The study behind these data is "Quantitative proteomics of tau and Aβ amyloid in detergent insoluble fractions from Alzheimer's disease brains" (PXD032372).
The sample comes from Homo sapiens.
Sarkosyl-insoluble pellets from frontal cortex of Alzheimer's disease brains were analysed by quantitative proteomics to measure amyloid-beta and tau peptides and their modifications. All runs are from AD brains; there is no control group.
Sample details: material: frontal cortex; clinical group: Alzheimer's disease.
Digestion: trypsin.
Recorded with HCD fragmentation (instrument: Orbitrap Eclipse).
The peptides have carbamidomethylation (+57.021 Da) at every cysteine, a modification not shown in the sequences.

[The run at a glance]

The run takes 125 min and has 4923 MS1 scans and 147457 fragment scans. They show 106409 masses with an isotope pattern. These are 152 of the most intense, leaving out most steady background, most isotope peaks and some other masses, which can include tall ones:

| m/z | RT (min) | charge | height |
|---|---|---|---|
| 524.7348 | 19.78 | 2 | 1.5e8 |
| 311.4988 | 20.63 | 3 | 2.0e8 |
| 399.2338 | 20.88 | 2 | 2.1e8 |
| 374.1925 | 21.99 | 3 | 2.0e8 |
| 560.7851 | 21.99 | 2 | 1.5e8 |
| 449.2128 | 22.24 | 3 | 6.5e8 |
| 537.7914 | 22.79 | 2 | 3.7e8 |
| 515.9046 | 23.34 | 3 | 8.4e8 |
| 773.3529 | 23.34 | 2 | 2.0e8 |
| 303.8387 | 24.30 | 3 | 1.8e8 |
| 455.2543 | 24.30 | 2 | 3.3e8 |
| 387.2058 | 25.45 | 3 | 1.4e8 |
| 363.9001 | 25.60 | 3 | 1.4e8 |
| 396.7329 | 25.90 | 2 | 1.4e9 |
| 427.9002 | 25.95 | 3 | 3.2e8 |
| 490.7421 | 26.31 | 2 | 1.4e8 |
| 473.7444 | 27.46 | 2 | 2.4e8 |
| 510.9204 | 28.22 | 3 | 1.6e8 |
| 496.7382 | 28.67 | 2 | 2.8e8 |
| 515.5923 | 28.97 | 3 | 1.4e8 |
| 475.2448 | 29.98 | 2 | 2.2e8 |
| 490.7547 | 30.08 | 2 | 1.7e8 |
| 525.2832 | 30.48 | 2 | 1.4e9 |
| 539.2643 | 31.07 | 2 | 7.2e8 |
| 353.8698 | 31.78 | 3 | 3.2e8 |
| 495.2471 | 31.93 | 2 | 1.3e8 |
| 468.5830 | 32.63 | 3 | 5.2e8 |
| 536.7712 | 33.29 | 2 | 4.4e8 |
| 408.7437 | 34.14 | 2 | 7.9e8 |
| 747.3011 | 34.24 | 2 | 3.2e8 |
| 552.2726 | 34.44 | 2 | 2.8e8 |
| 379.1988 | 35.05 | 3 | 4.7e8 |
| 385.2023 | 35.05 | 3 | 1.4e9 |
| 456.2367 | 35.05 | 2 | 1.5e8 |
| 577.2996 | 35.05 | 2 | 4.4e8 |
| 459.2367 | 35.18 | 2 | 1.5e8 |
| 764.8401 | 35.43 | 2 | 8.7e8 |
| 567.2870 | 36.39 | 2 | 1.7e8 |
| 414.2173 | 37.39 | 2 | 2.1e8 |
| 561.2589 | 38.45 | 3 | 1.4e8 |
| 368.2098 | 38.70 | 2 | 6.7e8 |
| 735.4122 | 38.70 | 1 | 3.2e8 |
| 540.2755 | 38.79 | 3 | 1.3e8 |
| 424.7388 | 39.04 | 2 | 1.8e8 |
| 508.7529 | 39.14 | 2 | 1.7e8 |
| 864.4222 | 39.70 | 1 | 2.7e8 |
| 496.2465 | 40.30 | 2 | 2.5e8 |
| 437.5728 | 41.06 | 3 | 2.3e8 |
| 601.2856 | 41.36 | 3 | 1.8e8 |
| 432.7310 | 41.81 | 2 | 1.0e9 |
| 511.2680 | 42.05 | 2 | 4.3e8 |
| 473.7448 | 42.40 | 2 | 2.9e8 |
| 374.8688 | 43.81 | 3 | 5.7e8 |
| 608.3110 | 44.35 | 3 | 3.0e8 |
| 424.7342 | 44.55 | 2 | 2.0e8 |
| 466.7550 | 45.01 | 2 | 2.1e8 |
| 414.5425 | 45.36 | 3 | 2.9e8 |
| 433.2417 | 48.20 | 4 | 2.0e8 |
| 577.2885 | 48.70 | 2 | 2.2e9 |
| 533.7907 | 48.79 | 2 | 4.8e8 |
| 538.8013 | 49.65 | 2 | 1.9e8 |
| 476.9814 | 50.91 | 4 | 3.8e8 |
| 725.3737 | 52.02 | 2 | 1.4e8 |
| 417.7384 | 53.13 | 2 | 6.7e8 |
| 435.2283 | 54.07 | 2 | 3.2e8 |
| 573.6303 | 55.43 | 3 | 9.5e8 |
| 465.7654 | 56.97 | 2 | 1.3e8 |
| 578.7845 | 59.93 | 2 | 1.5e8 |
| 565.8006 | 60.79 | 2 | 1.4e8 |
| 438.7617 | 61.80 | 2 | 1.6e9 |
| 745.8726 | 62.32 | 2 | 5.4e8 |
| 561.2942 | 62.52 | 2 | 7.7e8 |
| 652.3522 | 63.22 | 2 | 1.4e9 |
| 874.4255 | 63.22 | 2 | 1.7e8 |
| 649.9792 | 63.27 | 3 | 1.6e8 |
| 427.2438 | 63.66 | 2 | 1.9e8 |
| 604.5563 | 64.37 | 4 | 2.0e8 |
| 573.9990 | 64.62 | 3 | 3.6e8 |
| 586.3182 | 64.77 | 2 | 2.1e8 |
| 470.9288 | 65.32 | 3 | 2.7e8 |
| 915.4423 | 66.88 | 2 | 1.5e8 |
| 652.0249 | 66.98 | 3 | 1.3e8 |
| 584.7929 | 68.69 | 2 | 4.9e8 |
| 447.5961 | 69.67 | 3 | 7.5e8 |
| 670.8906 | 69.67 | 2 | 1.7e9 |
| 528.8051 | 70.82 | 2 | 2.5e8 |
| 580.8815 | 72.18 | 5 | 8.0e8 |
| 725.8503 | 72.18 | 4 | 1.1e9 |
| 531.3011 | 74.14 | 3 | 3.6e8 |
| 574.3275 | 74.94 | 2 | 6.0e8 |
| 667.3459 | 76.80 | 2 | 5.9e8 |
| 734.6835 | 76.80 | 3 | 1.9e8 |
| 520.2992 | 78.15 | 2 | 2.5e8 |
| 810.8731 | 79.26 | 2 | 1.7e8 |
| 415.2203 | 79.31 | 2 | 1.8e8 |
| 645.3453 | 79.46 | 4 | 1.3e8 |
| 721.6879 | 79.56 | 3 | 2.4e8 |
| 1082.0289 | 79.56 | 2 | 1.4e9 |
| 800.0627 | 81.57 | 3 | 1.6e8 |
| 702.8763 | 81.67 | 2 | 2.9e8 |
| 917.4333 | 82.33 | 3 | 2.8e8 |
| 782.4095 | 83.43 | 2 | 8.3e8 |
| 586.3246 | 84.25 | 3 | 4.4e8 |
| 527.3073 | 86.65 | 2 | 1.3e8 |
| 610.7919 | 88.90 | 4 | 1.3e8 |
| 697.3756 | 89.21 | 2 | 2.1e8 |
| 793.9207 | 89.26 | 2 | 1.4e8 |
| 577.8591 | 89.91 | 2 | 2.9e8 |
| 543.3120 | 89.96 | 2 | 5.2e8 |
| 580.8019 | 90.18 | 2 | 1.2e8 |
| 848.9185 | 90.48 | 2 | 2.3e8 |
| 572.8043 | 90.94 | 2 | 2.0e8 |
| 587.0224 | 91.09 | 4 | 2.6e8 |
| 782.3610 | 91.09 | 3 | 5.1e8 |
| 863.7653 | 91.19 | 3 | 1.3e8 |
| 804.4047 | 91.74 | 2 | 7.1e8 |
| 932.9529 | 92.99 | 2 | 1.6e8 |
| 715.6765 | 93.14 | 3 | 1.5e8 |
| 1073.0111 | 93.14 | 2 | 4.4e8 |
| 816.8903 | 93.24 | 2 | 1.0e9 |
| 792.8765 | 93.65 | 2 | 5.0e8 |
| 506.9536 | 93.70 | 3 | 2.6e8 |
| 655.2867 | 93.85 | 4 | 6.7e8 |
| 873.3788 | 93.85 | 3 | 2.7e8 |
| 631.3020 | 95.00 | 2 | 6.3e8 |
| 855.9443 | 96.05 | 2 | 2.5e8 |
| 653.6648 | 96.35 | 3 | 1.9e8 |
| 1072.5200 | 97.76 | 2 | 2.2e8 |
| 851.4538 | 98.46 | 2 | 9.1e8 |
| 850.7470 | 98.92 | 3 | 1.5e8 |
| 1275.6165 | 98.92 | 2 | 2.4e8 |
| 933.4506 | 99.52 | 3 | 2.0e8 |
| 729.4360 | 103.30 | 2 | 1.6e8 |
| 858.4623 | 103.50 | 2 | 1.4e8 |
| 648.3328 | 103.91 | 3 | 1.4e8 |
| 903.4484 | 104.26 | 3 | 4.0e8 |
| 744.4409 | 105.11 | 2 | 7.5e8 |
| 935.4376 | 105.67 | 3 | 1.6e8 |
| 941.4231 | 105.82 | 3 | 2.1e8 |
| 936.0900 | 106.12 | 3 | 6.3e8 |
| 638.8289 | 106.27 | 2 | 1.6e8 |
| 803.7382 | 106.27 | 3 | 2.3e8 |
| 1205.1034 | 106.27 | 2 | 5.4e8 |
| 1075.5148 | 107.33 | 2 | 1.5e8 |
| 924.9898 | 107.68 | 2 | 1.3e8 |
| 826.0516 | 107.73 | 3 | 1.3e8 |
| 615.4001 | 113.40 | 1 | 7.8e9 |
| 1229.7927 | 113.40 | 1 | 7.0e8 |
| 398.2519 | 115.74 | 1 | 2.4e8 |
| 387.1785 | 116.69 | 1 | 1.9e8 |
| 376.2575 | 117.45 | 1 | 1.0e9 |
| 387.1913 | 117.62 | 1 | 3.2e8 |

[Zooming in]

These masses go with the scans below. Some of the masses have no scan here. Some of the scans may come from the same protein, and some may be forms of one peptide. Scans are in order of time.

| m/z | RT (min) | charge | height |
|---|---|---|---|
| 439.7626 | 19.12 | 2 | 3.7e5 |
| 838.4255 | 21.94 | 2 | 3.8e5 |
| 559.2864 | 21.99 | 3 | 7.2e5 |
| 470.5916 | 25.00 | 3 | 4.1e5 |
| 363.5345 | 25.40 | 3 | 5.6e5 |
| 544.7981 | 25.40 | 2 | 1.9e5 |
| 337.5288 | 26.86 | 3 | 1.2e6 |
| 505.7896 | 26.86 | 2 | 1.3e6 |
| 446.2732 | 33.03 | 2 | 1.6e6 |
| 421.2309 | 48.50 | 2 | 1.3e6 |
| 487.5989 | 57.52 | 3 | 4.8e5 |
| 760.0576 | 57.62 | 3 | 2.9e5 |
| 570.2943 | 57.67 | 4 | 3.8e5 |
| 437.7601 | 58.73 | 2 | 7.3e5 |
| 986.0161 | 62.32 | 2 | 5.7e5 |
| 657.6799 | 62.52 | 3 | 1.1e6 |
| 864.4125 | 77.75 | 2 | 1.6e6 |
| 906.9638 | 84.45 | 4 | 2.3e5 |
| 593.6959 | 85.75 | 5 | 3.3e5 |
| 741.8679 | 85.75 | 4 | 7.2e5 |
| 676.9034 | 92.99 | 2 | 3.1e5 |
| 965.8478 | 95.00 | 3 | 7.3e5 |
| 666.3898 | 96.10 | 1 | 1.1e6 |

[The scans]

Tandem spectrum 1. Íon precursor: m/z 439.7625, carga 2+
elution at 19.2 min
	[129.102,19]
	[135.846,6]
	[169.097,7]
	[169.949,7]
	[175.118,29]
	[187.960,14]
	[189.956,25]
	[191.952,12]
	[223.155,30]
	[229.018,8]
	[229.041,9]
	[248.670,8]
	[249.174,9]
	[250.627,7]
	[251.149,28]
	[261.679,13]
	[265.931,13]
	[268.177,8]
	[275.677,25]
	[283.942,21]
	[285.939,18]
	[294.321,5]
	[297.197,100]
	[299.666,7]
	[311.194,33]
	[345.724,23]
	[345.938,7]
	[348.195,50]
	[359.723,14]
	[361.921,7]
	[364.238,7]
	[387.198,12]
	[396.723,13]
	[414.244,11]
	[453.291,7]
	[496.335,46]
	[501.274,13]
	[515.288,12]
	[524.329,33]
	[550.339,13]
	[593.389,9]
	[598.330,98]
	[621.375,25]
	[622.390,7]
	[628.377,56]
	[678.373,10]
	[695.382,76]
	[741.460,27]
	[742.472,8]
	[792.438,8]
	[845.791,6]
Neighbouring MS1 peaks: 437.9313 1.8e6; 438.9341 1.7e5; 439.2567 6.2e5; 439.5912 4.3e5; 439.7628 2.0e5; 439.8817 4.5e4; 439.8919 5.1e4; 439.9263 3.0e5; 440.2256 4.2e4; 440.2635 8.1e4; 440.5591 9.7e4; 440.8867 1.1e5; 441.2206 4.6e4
Putative peptide: HLLKPDR
Assignment confidence: favoured
Lower-ranked matches: none
What each peak is: 175.118 is y1+ | 387.198 is y3+ | 515.288 is y4+ | 628.377 is y5+ | 741.460 is y6+ | 251.149 is b2+ | 364.238 is b3+ | 223.155 is a2+
Probable second peptide in the scan: RKPAAPPPSPAAR (3+, m/z 439.26): 414.244 is y4+ | 453.291 is b4+ | 501.274 is y5+ | 524.329 is b5+ | 598.330 is y6+ | 695.382 is y7+ | 792.438 is y8+

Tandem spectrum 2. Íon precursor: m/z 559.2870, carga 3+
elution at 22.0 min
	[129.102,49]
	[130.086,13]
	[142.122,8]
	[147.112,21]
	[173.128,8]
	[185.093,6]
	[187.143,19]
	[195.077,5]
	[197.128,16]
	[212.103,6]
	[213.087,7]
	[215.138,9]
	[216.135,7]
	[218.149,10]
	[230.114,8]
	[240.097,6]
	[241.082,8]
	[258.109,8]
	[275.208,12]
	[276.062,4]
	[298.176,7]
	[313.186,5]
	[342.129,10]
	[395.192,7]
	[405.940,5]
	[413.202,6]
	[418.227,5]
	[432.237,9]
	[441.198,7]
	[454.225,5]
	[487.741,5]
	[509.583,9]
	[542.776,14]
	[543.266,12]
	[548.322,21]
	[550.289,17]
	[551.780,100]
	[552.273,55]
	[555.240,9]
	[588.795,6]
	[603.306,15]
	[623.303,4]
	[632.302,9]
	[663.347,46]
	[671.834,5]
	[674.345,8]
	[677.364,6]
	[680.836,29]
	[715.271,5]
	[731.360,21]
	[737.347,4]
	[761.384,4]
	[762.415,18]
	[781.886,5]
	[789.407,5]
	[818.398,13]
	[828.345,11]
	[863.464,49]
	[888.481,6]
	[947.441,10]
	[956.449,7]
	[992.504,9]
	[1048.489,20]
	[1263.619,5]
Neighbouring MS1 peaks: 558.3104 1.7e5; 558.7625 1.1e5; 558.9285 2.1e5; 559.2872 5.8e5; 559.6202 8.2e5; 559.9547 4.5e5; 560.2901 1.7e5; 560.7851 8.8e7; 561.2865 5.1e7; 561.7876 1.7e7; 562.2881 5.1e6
Putative peptide: LTTPSKTEGSAGQAEAK
Assignment confidence: secure
Lower-ranked matches: none
What each peak is: 147.112 is y1+ | 218.149 is y2+ | 418.227 is y4+ | 603.306 is y6+ | 674.345 is y7+ | 818.398 is y9+ | 947.441 is y10+ | 1048.489 is y11+ | 588.795 is y12++ | 1263.619 is y13+ | 680.836 is y14++ | 454.225 is y14+++ | 731.360 is y15++ | 781.886 is y16++ | 215.138 is b2+ | 129.102 is y1-H2O+ | 130.086 is y1-NH3+ | 623.303 is y13-H2O++ | 671.834 is y14-H2O++ | 197.128 is b2-H2O+ | 298.176 is b3-H2O+ | 187.143 is a2+ | 313.186 is int PSK

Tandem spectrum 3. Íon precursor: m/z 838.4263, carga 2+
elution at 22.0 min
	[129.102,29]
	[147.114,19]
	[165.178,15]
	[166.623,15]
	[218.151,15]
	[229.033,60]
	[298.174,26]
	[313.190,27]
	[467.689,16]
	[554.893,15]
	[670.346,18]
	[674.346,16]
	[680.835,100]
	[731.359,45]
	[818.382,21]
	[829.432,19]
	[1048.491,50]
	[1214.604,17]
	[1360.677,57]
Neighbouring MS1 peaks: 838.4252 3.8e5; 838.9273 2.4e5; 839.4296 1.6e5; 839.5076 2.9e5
The same neutral mass as scan 2, at another charge and at about the same time. Shared peaks include that scan's y1+, y2+, y7+, y11+, y14++ and y15++.
Putative peptide: LTTPSKTEGSAGQAEAK
Assignment confidence: probable
Lower-ranked matches: none
What each peak is: 147.114 is y1+ | 218.151 is y2+ | 674.346 is y7+ | 1048.491 is y11+ | 1360.677 is y14+ | 680.835 is y14++ | 731.359 is y15++ | 129.102 is y1-H2O+ | 298.174 is b3-H2O+ | 829.432 is precursor-H2O++ | 313.190 is int PSK

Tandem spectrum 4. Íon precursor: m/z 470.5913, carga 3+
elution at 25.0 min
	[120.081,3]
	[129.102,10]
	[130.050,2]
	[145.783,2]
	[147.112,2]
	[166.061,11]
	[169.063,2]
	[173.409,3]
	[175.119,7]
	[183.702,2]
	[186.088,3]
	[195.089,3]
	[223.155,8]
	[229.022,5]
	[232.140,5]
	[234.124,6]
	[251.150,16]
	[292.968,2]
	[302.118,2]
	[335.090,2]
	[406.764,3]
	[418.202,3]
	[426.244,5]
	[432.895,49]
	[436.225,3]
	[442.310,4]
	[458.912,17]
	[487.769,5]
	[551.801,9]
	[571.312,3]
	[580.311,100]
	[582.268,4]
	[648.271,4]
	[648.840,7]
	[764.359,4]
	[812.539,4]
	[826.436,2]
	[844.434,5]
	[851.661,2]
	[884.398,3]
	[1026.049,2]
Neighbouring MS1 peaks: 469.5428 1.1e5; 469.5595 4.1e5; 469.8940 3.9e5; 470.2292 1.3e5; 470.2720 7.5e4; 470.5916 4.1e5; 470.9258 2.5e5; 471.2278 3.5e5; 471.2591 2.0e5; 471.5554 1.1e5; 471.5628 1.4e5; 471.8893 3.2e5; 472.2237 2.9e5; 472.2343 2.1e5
Putative peptide: LHGQLSSLRGEGR
Assignment confidence: secure
Lower-ranked matches: none
What each peak is: 175.119 is y1+ | 232.140 is y2+ | 418.202 is y4+ | 487.769 is y9++ | 551.801 is y10++ | 580.311 is y11++ | 648.840 is y12++ | 432.895 is y12+++ | 251.150 is b2+ | 436.225 is b4+ | 571.312 is y11-H2O++ | 223.155 is a2+ | 186.088 is int GQ | 195.089 is int HG

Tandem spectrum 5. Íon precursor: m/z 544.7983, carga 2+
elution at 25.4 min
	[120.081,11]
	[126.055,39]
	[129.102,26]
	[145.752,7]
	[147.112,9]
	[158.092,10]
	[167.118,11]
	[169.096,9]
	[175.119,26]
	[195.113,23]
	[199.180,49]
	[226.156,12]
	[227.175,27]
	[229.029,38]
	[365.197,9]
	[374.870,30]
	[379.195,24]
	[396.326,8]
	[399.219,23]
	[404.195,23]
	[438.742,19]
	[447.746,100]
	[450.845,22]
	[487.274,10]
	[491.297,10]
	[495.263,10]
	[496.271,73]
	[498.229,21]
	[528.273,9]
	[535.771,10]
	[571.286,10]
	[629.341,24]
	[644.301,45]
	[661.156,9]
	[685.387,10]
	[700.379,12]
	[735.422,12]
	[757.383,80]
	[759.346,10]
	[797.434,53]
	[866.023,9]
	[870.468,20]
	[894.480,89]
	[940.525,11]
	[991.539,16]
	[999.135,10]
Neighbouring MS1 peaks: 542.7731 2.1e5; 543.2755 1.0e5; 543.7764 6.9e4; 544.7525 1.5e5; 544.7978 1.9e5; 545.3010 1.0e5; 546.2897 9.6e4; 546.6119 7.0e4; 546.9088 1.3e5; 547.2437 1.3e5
Putative peptide: PPPPAPKPCK
Assignment confidence: secure
Lower-ranked matches: none
What each peak is: 147.112 is y1+ | 404.195 is y3+ | 629.341 is y5+ | 700.379 is y6+ | 797.434 is y7+ | 399.219 is y7++ | 894.480 is y8+ | 447.746 is y8++ | 991.539 is y9+ | 496.271 is y9++ | 195.113 is b2+ | 129.102 is y1-H2O+ | 167.118 is a2+ | 169.096 is int PA | 226.156 is int PK | 491.297 is int PPAPK

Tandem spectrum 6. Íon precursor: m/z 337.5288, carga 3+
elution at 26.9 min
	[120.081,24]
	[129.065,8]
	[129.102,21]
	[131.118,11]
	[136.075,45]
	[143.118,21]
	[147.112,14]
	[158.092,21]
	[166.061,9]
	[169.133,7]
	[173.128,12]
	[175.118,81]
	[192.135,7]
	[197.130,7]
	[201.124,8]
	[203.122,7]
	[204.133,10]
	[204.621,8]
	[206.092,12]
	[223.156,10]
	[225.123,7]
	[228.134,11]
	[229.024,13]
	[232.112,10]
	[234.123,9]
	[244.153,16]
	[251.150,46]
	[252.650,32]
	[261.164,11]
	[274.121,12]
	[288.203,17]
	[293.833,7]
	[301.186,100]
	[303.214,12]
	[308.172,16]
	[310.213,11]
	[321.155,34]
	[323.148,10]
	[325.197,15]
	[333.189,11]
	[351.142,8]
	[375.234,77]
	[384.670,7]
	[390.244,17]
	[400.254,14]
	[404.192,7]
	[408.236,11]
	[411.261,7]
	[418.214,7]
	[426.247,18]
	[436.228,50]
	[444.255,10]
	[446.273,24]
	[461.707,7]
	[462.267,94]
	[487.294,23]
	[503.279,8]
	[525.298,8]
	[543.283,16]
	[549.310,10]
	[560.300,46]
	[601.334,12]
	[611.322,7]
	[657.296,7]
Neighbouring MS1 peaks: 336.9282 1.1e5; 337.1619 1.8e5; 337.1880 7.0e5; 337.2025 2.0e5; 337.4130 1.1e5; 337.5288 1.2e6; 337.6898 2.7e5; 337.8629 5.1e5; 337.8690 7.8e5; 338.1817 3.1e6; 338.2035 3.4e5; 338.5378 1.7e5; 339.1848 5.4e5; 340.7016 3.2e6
Relative to scan 4, this peptide measures about 399.19 Da lighter. The peaks in common include scan 4's b2+, b4+ and y1+.
Putative peptide: LHGQLSSLR
Assignment confidence: secure
Lower-ranked matches: none
What each peak is: 175.118 is y1+ | 288.203 is y2+ | 375.234 is y3+ | 462.267 is y4+ | 251.150 is b2+ | 308.172 is b3+ | 436.228 is b4+ | 549.310 is b5+ | 158.092 is y1-NH3+ | 444.255 is y4-H2O+ | 418.214 is b4-H2O+ | 223.156 is a2+ | 408.236 is a4+ | 323.148 is int HGQ

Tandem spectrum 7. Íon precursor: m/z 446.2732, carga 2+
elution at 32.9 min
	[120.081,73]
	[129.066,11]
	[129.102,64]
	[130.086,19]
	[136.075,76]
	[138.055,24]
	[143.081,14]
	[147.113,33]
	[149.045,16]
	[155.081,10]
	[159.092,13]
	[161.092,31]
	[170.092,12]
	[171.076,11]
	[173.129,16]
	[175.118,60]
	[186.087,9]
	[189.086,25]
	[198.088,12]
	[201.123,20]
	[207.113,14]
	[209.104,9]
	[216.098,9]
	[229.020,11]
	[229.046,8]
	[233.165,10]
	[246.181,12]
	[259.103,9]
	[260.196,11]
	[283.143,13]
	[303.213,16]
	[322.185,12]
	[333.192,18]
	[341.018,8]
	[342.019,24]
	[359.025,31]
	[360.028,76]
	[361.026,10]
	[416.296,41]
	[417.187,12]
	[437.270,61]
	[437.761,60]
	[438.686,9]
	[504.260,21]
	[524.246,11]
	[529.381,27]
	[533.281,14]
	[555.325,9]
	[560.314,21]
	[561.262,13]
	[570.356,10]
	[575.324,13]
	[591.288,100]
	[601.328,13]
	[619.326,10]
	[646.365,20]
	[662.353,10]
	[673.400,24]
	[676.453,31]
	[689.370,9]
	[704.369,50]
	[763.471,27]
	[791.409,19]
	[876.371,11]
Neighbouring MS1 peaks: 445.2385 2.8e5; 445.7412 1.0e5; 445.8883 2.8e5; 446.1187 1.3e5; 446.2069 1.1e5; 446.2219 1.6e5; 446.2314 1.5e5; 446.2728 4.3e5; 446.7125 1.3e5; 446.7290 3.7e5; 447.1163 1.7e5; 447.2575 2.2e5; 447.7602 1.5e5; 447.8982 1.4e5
Putative peptide: QSFLLKR
Assignment confidence: secure
Lower-ranked matches: none
What each peak is: 175.118 is y1+ | 303.213 is y2+ | 416.296 is y3+ | 529.381 is y4+ | 676.453 is y5+ | 216.098 is b2+ | 198.088 is b2-H2O+ | 437.270 is precursor-H2O++ | 437.761 is precursor-NH3++ | 120.081 is F immonium
Probable second peptide in the scan: HAIPNLVK (2+, m/z 446.27): 147.113 is y1+ | 209.104 is b2+ | 246.181 is y2+ | 322.185 is b3+ | 533.281 is b5+ | 570.356 is y5+ | 646.365 is b6+

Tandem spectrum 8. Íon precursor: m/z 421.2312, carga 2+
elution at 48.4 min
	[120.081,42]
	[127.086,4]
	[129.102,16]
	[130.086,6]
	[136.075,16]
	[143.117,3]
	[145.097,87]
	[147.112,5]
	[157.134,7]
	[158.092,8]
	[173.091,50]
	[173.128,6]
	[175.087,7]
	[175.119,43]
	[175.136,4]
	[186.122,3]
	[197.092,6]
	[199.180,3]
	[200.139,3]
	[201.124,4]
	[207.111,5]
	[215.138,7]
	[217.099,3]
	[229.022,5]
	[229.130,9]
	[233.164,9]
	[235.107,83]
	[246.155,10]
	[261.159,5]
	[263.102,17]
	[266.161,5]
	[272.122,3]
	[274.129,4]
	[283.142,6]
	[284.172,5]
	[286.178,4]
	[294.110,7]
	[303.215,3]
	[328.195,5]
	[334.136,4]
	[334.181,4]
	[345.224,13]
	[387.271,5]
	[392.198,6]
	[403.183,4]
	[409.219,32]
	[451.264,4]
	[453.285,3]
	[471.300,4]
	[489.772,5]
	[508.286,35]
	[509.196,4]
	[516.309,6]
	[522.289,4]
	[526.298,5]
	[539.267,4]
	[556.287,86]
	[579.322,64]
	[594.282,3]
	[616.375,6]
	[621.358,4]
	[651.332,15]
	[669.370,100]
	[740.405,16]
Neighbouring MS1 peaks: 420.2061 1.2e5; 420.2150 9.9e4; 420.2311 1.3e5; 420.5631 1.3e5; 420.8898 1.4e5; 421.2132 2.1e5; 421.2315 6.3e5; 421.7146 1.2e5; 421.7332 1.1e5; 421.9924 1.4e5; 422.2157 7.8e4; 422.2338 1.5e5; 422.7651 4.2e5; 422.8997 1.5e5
Putative peptide: TALFYAR
Assignment confidence: secure
Lower-ranked matches: none
What each peak is: 175.119 is y1+ | 246.155 is y2+ | 409.219 is y3+ | 556.287 is y4+ | 669.370 is y5+ | 740.405 is y6+ | 173.091 is b2+ | 286.178 is b3+ | 158.092 is y1-NH3+ | 229.130 is y2-NH3+ | 145.097 is a2+ | 207.111 is int YA-CO | 233.164 is int LF-CO | 235.107 is int YA | 261.159 is int LF | 120.081 is F immonium | 136.075 is Y immonium

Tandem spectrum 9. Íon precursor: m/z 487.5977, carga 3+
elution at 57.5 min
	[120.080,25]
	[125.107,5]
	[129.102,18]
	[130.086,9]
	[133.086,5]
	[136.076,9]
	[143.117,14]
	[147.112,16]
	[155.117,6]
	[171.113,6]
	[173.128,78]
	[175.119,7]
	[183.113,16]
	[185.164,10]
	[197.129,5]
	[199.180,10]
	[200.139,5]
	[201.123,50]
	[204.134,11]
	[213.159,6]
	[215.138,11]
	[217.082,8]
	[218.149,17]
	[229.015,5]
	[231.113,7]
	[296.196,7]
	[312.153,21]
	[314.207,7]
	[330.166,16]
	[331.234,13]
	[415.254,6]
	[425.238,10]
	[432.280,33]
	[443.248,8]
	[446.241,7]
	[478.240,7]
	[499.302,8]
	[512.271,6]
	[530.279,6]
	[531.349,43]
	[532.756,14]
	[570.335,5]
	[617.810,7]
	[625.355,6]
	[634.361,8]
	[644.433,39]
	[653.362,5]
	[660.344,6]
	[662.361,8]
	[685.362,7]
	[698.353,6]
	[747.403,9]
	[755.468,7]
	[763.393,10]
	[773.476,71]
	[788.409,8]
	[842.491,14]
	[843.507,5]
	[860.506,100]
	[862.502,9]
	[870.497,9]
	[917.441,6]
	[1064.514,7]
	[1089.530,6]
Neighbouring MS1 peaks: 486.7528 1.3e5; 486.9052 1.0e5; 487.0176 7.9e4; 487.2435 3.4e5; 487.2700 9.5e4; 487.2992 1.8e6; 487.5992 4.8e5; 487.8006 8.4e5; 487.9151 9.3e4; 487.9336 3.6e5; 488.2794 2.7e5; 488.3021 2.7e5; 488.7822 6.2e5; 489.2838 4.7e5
Putative peptide: LLGIFEQNQDRK
Assignment confidence: probable
Lower-ranked matches: none
What each peak is: 147.112 is y1+ | 660.344 is y5+ | 788.409 is y6+ | 917.441 is y7+ | 1064.514 is y8+ | 532.756 is y8++ | 617.810 is y10++ | 129.102 is y1-H2O+ | 130.086 is y1-NH3+ | 199.180 is a2+ | 120.080 is F immonium
Probable second peptide in the scan: LSEIVTLAK (2+, m/z 487.30): 201.123 is b2+ | 218.149 is y2+ | 330.166 is b3+ | 331.234 is y3+ | 432.280 is y4+ | 443.248 is b4+ | 531.349 is y5+ | 644.433 is y6+ | 773.476 is y7+ | 860.506 is y8+

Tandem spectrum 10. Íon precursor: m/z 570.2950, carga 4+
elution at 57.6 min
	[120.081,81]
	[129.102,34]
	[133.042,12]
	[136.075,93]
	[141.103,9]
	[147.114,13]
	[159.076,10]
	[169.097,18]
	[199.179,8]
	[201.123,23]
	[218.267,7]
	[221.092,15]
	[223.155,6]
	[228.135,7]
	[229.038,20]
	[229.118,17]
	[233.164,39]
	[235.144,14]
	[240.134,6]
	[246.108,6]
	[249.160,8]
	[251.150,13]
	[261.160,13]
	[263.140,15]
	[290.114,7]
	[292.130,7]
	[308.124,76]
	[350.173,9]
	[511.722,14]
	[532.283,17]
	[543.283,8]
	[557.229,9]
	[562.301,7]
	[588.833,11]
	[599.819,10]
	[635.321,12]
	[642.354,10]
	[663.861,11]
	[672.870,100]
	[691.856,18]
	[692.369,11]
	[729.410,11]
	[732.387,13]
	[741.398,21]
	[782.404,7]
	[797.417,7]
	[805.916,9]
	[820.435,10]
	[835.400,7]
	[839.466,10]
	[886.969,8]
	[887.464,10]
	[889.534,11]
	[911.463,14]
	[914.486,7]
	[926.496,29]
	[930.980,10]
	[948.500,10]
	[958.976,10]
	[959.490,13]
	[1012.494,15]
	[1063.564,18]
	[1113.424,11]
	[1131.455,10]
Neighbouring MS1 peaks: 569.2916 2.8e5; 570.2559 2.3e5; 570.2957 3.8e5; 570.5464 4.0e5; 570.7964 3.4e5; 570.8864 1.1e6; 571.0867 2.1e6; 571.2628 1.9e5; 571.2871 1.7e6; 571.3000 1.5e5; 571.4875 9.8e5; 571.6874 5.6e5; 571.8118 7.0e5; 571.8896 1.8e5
Putative peptide: FLTGSYQVLEKTESEQYKK
Assignment confidence: secure
Lower-ranked matches: none
What each peak is: 147.114 is y1+ | 782.404 is y6+ | 911.463 is y7+ | 1012.494 is y8+ | 635.321 is y10++ | 691.856 is y11++ | 741.398 is y12++ | 886.969 is y14++ | 958.976 is y16++ | 261.160 is b2+ | 129.102 is y1-H2O+ | 732.387 is y12-H2O++ | 233.164 is a2+ | 246.108 is int TGS | 290.114 is int GSY-H2O | 308.124 is int GSY | 120.081 is F immonium | 136.075 is Y immonium | 887.464 is y14++ isotope

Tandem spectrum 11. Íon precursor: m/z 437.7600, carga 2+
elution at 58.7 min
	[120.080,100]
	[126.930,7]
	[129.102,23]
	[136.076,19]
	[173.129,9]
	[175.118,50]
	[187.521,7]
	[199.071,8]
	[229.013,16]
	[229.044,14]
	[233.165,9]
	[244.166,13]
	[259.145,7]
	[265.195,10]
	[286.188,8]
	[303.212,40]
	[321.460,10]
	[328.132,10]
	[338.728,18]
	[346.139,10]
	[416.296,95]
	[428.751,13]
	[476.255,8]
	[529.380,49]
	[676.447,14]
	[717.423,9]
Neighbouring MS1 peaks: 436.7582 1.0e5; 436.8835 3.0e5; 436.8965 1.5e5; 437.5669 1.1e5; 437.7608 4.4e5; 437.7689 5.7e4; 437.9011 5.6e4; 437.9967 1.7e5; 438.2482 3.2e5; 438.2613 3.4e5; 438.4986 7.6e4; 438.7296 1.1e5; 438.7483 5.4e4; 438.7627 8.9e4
Against scan 7, this peptide measures about 17.03 Da lighter. Shared peaks include scan 7's y1+, y2+, y3+, y4+ and y5+. Moved by the same mass: that scan's b2+ to 199.071.
Putative peptide: [Gln->pyro-Glu]-QSFLLKR
Assignment confidence: secure
Lower-ranked matches: none
What each peak is: 175.118 is y1+ | 303.212 is y2+ | 416.296 is y3+ | 529.380 is y4+ | 265.195 is y4++ | 676.447 is y5+ | 338.728 is y5++ | 199.071 is b2+ | 346.139 is b3+ | 286.188 is y2-NH3+ | 328.132 is b3-H2O+ | 428.751 is precursor-H2O++ | 120.080 is F immonium

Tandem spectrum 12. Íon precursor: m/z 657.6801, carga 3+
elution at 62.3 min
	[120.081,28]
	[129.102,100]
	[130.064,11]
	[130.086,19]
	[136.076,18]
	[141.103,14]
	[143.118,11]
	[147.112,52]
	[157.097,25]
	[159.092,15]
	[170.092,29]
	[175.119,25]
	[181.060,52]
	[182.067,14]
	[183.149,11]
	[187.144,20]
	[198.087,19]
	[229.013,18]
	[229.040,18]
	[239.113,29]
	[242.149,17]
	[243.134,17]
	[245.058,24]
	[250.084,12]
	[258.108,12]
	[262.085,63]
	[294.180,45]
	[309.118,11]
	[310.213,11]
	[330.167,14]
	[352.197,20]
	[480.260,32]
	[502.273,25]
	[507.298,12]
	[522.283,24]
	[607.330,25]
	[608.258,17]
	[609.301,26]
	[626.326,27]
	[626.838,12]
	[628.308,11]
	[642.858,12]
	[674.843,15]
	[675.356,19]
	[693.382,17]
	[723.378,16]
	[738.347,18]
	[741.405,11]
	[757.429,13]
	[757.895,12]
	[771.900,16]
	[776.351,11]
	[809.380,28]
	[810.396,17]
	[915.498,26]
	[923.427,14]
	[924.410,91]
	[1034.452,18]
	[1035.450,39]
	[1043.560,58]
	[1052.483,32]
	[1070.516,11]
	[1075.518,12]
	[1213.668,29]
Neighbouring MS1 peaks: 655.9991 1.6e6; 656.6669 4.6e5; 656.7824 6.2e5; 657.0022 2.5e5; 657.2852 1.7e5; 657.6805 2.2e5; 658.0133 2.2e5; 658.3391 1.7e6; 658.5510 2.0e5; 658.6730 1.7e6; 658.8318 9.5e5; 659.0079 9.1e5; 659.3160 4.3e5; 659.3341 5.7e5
Putative peptide: LESVPPPPPSPSAAAAGAAGAR
Assignment confidence: probable
Lower-ranked matches: none
What each peak is: 175.119 is y1+ | 502.273 is y6+ | 626.326 is y15++ | 723.378 is y17++ | 771.900 is y18++ | 243.134 is b2+ | 330.167 is b3+
Probable second peptide in the scan: NM[Oxidation]QNAEEWFK (2+, m/z 656.78): 147.112 is y1+ | 262.085 is b2+ | 294.180 is y2+ | 480.260 is y3+ | 609.301 is y4+ | 738.347 is y5+ | 809.380 is y6+ | 923.427 is y7+

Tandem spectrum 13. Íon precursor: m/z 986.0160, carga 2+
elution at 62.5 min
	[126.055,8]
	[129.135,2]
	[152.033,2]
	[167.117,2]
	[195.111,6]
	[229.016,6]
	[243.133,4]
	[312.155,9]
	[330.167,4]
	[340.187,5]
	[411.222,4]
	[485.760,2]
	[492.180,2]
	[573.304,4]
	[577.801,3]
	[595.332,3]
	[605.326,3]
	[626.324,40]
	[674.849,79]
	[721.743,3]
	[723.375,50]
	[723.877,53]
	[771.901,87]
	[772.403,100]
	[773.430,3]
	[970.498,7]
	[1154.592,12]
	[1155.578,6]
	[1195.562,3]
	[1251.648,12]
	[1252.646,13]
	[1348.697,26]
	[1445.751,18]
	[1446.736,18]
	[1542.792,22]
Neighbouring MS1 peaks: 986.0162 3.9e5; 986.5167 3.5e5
The same neutral mass as scan 12, in a different charge state and at about the same time. Recurring here: that scan's b2+, b3+, y15++, y17++ and y18++.
Putative peptide: LESVPPPPPSPSAAAAGAAGAR
Assignment confidence: probable
Lower-ranked matches: none
What each peak is: 573.304 is y7+ | 970.498 is y12+ | 485.760 is y12++ | 1154.592 is y14+ | 577.801 is y14++ | 1251.648 is y15+ | 626.324 is y15++ | 1348.697 is y16+ | 674.849 is y16++ | 1445.751 is y17+ | 723.375 is y17++ | 1542.792 is y18+ | 771.901 is y18++ | 243.133 is b2+ | 330.167 is b3+ | 312.155 is b3-H2O+ | 411.222 is b4-H2O+ | 605.326 is b6-H2O+ | 167.117 is int PP-CO | 195.111 is int PP | 723.877 is y17++ isotope | 772.403 is y18++ isotope | 1252.646 is y15+ isotope

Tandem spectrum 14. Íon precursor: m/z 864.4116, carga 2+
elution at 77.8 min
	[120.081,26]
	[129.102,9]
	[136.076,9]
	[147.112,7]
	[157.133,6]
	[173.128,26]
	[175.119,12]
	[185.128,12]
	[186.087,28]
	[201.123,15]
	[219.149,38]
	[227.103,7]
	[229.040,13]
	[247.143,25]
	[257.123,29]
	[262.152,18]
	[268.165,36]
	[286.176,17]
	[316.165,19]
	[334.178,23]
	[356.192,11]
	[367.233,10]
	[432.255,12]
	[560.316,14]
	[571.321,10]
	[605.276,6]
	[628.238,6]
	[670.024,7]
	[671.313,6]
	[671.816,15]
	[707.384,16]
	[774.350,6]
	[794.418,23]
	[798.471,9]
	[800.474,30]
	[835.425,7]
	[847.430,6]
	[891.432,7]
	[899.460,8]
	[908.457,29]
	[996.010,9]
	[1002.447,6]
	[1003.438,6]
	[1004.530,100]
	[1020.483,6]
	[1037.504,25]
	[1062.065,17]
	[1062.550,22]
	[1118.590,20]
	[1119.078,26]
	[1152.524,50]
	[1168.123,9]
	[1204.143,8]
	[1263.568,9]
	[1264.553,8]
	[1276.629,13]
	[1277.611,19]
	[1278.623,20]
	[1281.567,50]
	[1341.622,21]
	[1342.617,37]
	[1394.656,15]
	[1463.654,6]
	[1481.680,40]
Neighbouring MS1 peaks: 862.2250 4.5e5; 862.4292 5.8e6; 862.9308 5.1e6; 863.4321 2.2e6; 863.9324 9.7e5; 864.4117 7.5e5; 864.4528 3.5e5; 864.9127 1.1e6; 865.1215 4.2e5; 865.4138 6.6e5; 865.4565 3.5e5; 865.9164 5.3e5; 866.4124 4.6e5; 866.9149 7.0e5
Putative peptide: VFSLEDENSFQAVSR
Assignment confidence: secure
Lower-ranked matches: none
What each peak is: 175.119 is y1+ | 262.152 is y2+ | 432.255 is y4+ | 560.316 is y5+ | 707.384 is y6+ | 794.418 is y7+ | 908.457 is y8+ | 1037.504 is y9+ | 1152.524 is y10+ | 1281.567 is y11+ | 1394.656 is y12+ | 1481.680 is y13+ | 247.143 is b2+ | 334.178 is b3+ | 891.432 is y8-NH3+ | 1020.483 is y9-NH3+ | 1263.568 is y11-H2O+ | 1264.553 is y11-NH3+ | 1463.654 is y13-H2O+ | 316.165 is b3-H2O+ | 1003.438 is b9-H2O+ | 219.149 is a2+ | 173.128 is int SL-CO | 201.123 is int SL | 120.081 is F immonium

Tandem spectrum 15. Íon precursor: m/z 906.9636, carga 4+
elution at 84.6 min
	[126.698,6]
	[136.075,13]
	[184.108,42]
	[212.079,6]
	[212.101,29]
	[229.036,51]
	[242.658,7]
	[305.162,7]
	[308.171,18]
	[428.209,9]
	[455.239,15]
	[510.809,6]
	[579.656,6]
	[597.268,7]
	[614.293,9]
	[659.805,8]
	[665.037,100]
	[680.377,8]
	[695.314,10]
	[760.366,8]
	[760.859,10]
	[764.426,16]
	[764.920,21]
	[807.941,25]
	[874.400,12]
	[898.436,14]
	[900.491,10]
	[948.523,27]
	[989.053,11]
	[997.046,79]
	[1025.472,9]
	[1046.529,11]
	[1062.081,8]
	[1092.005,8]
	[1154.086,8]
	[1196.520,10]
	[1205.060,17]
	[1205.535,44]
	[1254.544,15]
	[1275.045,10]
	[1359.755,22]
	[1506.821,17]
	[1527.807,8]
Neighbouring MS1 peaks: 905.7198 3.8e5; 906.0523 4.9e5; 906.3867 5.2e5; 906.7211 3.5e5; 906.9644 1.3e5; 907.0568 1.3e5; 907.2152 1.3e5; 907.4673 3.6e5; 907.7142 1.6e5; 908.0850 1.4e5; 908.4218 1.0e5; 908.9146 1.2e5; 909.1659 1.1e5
Putative peptide: QDALWISTSSAGTGGAEPPALSPAPASPARPVSPAPGR
Assignment confidence: uncertain
Lower-ranked matches: none
What each peak is: 1359.755 is y14+ | 680.377 is y14++ | 764.426 is y16++ | 807.941 is y17++ | 948.523 is y20++ | 997.046 is y21++ | 665.037 is y21+++ | 428.209 is b4+ | 614.293 is b5+ | 597.268 is b5-NH3+ | 898.436 is b8-NH3+

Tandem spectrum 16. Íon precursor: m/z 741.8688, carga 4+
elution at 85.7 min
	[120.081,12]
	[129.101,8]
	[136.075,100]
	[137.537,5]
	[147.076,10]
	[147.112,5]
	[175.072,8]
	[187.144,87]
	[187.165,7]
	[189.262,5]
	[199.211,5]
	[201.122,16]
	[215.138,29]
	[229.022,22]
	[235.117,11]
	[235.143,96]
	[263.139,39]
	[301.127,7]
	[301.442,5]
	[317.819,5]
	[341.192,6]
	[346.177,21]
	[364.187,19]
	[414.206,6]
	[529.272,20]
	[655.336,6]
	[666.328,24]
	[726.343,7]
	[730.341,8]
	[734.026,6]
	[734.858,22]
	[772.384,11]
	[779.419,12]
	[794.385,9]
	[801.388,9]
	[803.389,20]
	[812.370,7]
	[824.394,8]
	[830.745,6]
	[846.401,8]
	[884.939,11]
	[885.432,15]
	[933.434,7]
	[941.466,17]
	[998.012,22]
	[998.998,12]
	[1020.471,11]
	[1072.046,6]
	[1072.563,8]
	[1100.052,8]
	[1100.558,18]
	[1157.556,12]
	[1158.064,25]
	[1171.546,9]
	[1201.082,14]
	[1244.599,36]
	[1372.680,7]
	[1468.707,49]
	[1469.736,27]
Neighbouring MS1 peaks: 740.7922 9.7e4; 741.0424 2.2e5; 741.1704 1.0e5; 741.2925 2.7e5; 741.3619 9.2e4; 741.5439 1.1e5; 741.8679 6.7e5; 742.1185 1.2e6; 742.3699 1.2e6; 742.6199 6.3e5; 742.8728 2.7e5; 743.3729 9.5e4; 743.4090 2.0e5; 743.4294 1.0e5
Putative peptide: YVTLSSN[Deamidated]GFLLYHPSINDYIHSTHGK
Assignment confidence: probable
Lower-ranked matches: none
What each peak is: 147.112 is y1+ | 341.192 is y3+ | 529.272 is y5+ | 666.328 is y6+ | 779.419 is y7+ | 1171.546 is y10+ | 1468.707 is y13+ | 734.858 is y13++ | 803.389 is y14++ | 941.466 is y16++ | 998.012 is y17++ | 1100.052 is y19++ | 1157.556 is y20++ | 1201.082 is y21++ | 1244.599 is y22++ | 263.139 is b2+ | 364.187 is b3+ | 129.101 is y1-H2O+ | 726.343 is y13-NH3++ | 794.385 is y14-H2O++ | 346.177 is b3-H2O+ | 235.143 is a2+ | 147.076 is int SS-CO | 175.072 is int SS | 187.144 is int TL-CO | 201.122 is int VT | 215.138 is int TL | 235.117 is int HP | 301.127 is int YH | 120.081 is F immonium | 136.075 is Y immonium | 1100.558 is y19++ isotope | 1158.064 is y20++ isotope

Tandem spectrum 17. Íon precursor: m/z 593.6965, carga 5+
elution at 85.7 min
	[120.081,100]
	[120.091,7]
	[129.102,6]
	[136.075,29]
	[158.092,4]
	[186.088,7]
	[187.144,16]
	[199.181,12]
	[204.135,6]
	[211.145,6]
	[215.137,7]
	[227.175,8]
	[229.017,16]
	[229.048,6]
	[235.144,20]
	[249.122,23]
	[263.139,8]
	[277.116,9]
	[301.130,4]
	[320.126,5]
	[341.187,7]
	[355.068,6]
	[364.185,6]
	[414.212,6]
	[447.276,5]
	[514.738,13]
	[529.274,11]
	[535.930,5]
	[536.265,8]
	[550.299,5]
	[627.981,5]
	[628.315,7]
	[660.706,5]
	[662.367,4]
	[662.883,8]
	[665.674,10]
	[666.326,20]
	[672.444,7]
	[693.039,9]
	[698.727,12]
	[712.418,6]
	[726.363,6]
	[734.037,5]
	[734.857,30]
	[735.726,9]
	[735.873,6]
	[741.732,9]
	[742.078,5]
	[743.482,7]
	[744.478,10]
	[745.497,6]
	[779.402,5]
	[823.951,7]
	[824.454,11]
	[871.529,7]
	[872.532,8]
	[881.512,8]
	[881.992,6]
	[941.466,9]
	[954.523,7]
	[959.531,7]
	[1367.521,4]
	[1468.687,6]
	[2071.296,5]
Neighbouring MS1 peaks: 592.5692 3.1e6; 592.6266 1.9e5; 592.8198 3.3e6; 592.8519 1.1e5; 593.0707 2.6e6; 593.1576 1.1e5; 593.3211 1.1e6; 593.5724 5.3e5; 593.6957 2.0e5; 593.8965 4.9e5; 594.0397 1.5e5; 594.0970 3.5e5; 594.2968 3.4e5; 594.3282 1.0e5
Same neutral mass as scan 16, in a different charge state and at about the same time. Recurring here: scan 16's b2+, b3+, y3+, y5+, y6+, y7+, y13++ and y16++.
Putative peptide: YVTLSSN[Deamidated]GFLLYHPSINDYIHSTHGK
Assignment confidence: favoured
Lower-ranked matches: YVTLSSNGFLLYHPSINDYIHSTHGK isolated at M+1 (outside chance)
Deamidation and a 13C precursor both add about 1 Da.
What each peak is under the best match: 204.135 is y2+ | 341.187 is y3+ | 529.274 is y5+ | 666.326 is y6+ | 779.402 is y7+ | 734.857 is y13++ | 535.930 is y14+++ | 941.466 is y16++ | 627.981 is y16+++ | 665.674 is y17+++ | 263.139 is b2+ | 364.185 is b3+ | 129.102 is y1-H2O+ | 235.144 is a2+ | 187.144 is int TL-CO | 199.181 is int LL-CO | 215.137 is int TL | 227.175 is int LL | 301.130 is int YH | 320.126 is int N[Deamidated]GF | 414.212 is int LYH | 120.081 is F immonium | 136.075 is Y immonium | 536.265 is y14+++ isotope | 628.315 is y16+++ isotope

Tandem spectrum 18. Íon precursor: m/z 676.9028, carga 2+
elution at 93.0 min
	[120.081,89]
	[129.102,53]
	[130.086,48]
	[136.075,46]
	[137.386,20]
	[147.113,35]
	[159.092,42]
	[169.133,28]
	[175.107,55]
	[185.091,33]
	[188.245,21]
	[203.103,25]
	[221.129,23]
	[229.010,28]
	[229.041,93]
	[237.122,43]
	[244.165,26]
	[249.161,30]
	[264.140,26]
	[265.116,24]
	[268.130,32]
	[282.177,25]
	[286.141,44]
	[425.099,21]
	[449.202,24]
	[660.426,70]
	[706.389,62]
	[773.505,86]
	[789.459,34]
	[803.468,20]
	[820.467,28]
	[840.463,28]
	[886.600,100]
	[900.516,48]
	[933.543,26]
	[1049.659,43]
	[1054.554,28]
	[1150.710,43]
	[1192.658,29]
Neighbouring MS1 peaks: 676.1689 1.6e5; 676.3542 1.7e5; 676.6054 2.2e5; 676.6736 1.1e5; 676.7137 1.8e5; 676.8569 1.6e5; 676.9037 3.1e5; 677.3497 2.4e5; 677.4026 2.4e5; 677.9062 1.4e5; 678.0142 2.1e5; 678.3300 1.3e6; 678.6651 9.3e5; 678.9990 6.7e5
Putative peptide: TTTYLISLTLVK
Assignment confidence: secure
Lower-ranked matches: none
What each peak is: 147.113 is y1+ | 660.426 is y6+ | 773.505 is y7+ | 886.600 is y8+ | 1049.659 is y9+ | 1150.710 is y10+ | 203.103 is b2+ | 129.102 is y1-H2O+ | 130.086 is y1-NH3+ | 185.091 is b2-H2O+ | 286.141 is b3-H2O+ | 449.202 is b4-H2O+ | 175.107 is a2+ | 136.075 is Y immonium

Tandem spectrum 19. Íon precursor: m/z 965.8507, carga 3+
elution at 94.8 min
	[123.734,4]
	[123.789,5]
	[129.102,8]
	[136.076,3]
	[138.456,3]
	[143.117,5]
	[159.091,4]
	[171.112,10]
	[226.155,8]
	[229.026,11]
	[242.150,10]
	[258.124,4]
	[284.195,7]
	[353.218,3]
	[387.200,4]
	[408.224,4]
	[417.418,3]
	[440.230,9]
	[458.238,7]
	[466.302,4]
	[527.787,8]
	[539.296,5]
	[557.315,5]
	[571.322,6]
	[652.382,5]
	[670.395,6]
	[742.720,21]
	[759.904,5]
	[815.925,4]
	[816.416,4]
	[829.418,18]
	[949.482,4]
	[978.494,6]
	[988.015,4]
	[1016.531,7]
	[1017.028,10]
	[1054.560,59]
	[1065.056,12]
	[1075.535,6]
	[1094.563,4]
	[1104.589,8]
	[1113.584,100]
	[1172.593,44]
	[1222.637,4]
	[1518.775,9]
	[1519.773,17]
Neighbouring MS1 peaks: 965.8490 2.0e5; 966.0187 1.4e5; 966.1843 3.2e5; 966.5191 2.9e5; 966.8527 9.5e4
Putative peptide: LSLWAVPPGPPLSGGLSPDPKPGGAPTSSR
Assignment confidence: uncertain
Lower-ranked matches: none
What each peak is: 829.418 is y9+ | 1054.560 is y11+ | 527.787 is y11++ | 988.015 is y21++ | 1016.531 is y22++ | 1065.056 is y23++ | 1113.584 is y24++ | 571.322 is b5+ | 670.395 is b6+ | 1104.589 is y24-H2O++ | 652.382 is b6-H2O+ | 143.117 is int AV-CO | 171.112 is int AV | 226.155 is int PK | 258.124 is int WA | 458.238 is int SLWA | 159.091 is W immonium | 1017.028 is y22++ isotope

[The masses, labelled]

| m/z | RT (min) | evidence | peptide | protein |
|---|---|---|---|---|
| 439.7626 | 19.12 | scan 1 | HLLKPDR (uncertain) | AGAP2 (or a close relative), if the peptide is right |
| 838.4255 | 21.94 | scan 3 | LTTPSKTEGSAGQAEAK | AGAP2 |
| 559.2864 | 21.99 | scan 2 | LTTPSKTEGSAGQAEAK | AGAP2 |
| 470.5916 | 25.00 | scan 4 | LHGQLSSLRGEGR | AGAP2 |
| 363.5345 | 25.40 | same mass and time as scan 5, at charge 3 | PPPPAPKPCK | AGAP2 |
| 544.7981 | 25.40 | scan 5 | PPPPAPKPCK | AGAP2 |
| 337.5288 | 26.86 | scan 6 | LHGQLSSLR | AGAP2 |
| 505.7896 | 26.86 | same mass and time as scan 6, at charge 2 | LHGQLSSLR | AGAP2 |
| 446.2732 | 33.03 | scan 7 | QSFLLKR | AGAP2 |
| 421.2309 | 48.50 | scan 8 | TALFYAR | AGAP2 |
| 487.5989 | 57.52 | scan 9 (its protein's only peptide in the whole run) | LLGIFEQNQDRK | NUDT4B (or a close relative) (rests on one peptide) |
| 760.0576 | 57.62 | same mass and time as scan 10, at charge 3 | FLTGSYQVLEKTESEQYKK | AGAP2 |
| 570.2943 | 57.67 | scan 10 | FLTGSYQVLEKTESEQYKK | AGAP2 |
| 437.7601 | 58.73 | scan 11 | [Gln->pyro-Glu]-QSFLLKR | AGAP2 |
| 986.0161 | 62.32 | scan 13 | LESVPPPPPSPSAAAAGAAGAR | AGAP2 |
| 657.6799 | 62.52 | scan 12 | LESVPPPPPSPSAAAAGAAGAR | AGAP2 |
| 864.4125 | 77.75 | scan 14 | VFSLEDENSFQAVSR | AGAP2 |
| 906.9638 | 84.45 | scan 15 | QDALWISTSSAGTGGAEPPALSPAPASPARPVSPAPGR (uncertain) | AGAP2, if the peptide is right |
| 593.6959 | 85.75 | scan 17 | YVTLSSN[Deamidated]GFLLYHPSINDYIHSTHGK (uncertain) | AGAP2 |
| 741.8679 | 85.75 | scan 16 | YVTLSSN[Deamidated]GFLLYHPSINDYIHSTHGK | AGAP2 |
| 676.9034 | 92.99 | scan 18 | TTTYLISLTLVK | AGAP2 |
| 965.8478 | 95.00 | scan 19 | LSLWAVPPGPPLSGGLSPDPKPGGAPTSSR (uncertain) | AGAP2, if the peptide is right |
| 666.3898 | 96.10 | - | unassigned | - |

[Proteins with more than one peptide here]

- Scans 2, 3, 4, 5, 6, 7, 8, 10, 11, 12, 13, 14, 16, 17 and 18: 11 peptides of Arf-GAP with GTPase, ANK repeat and PH domain-containing protein 2 (AGAP2, Q99490). These scans cover residues 12-45, 182-191, 426-444, 478-505, 680-686, 699-724, 838-854 and 1126-1132 of its 1192 residues. Scans 1, 15 and 19 may belong here too.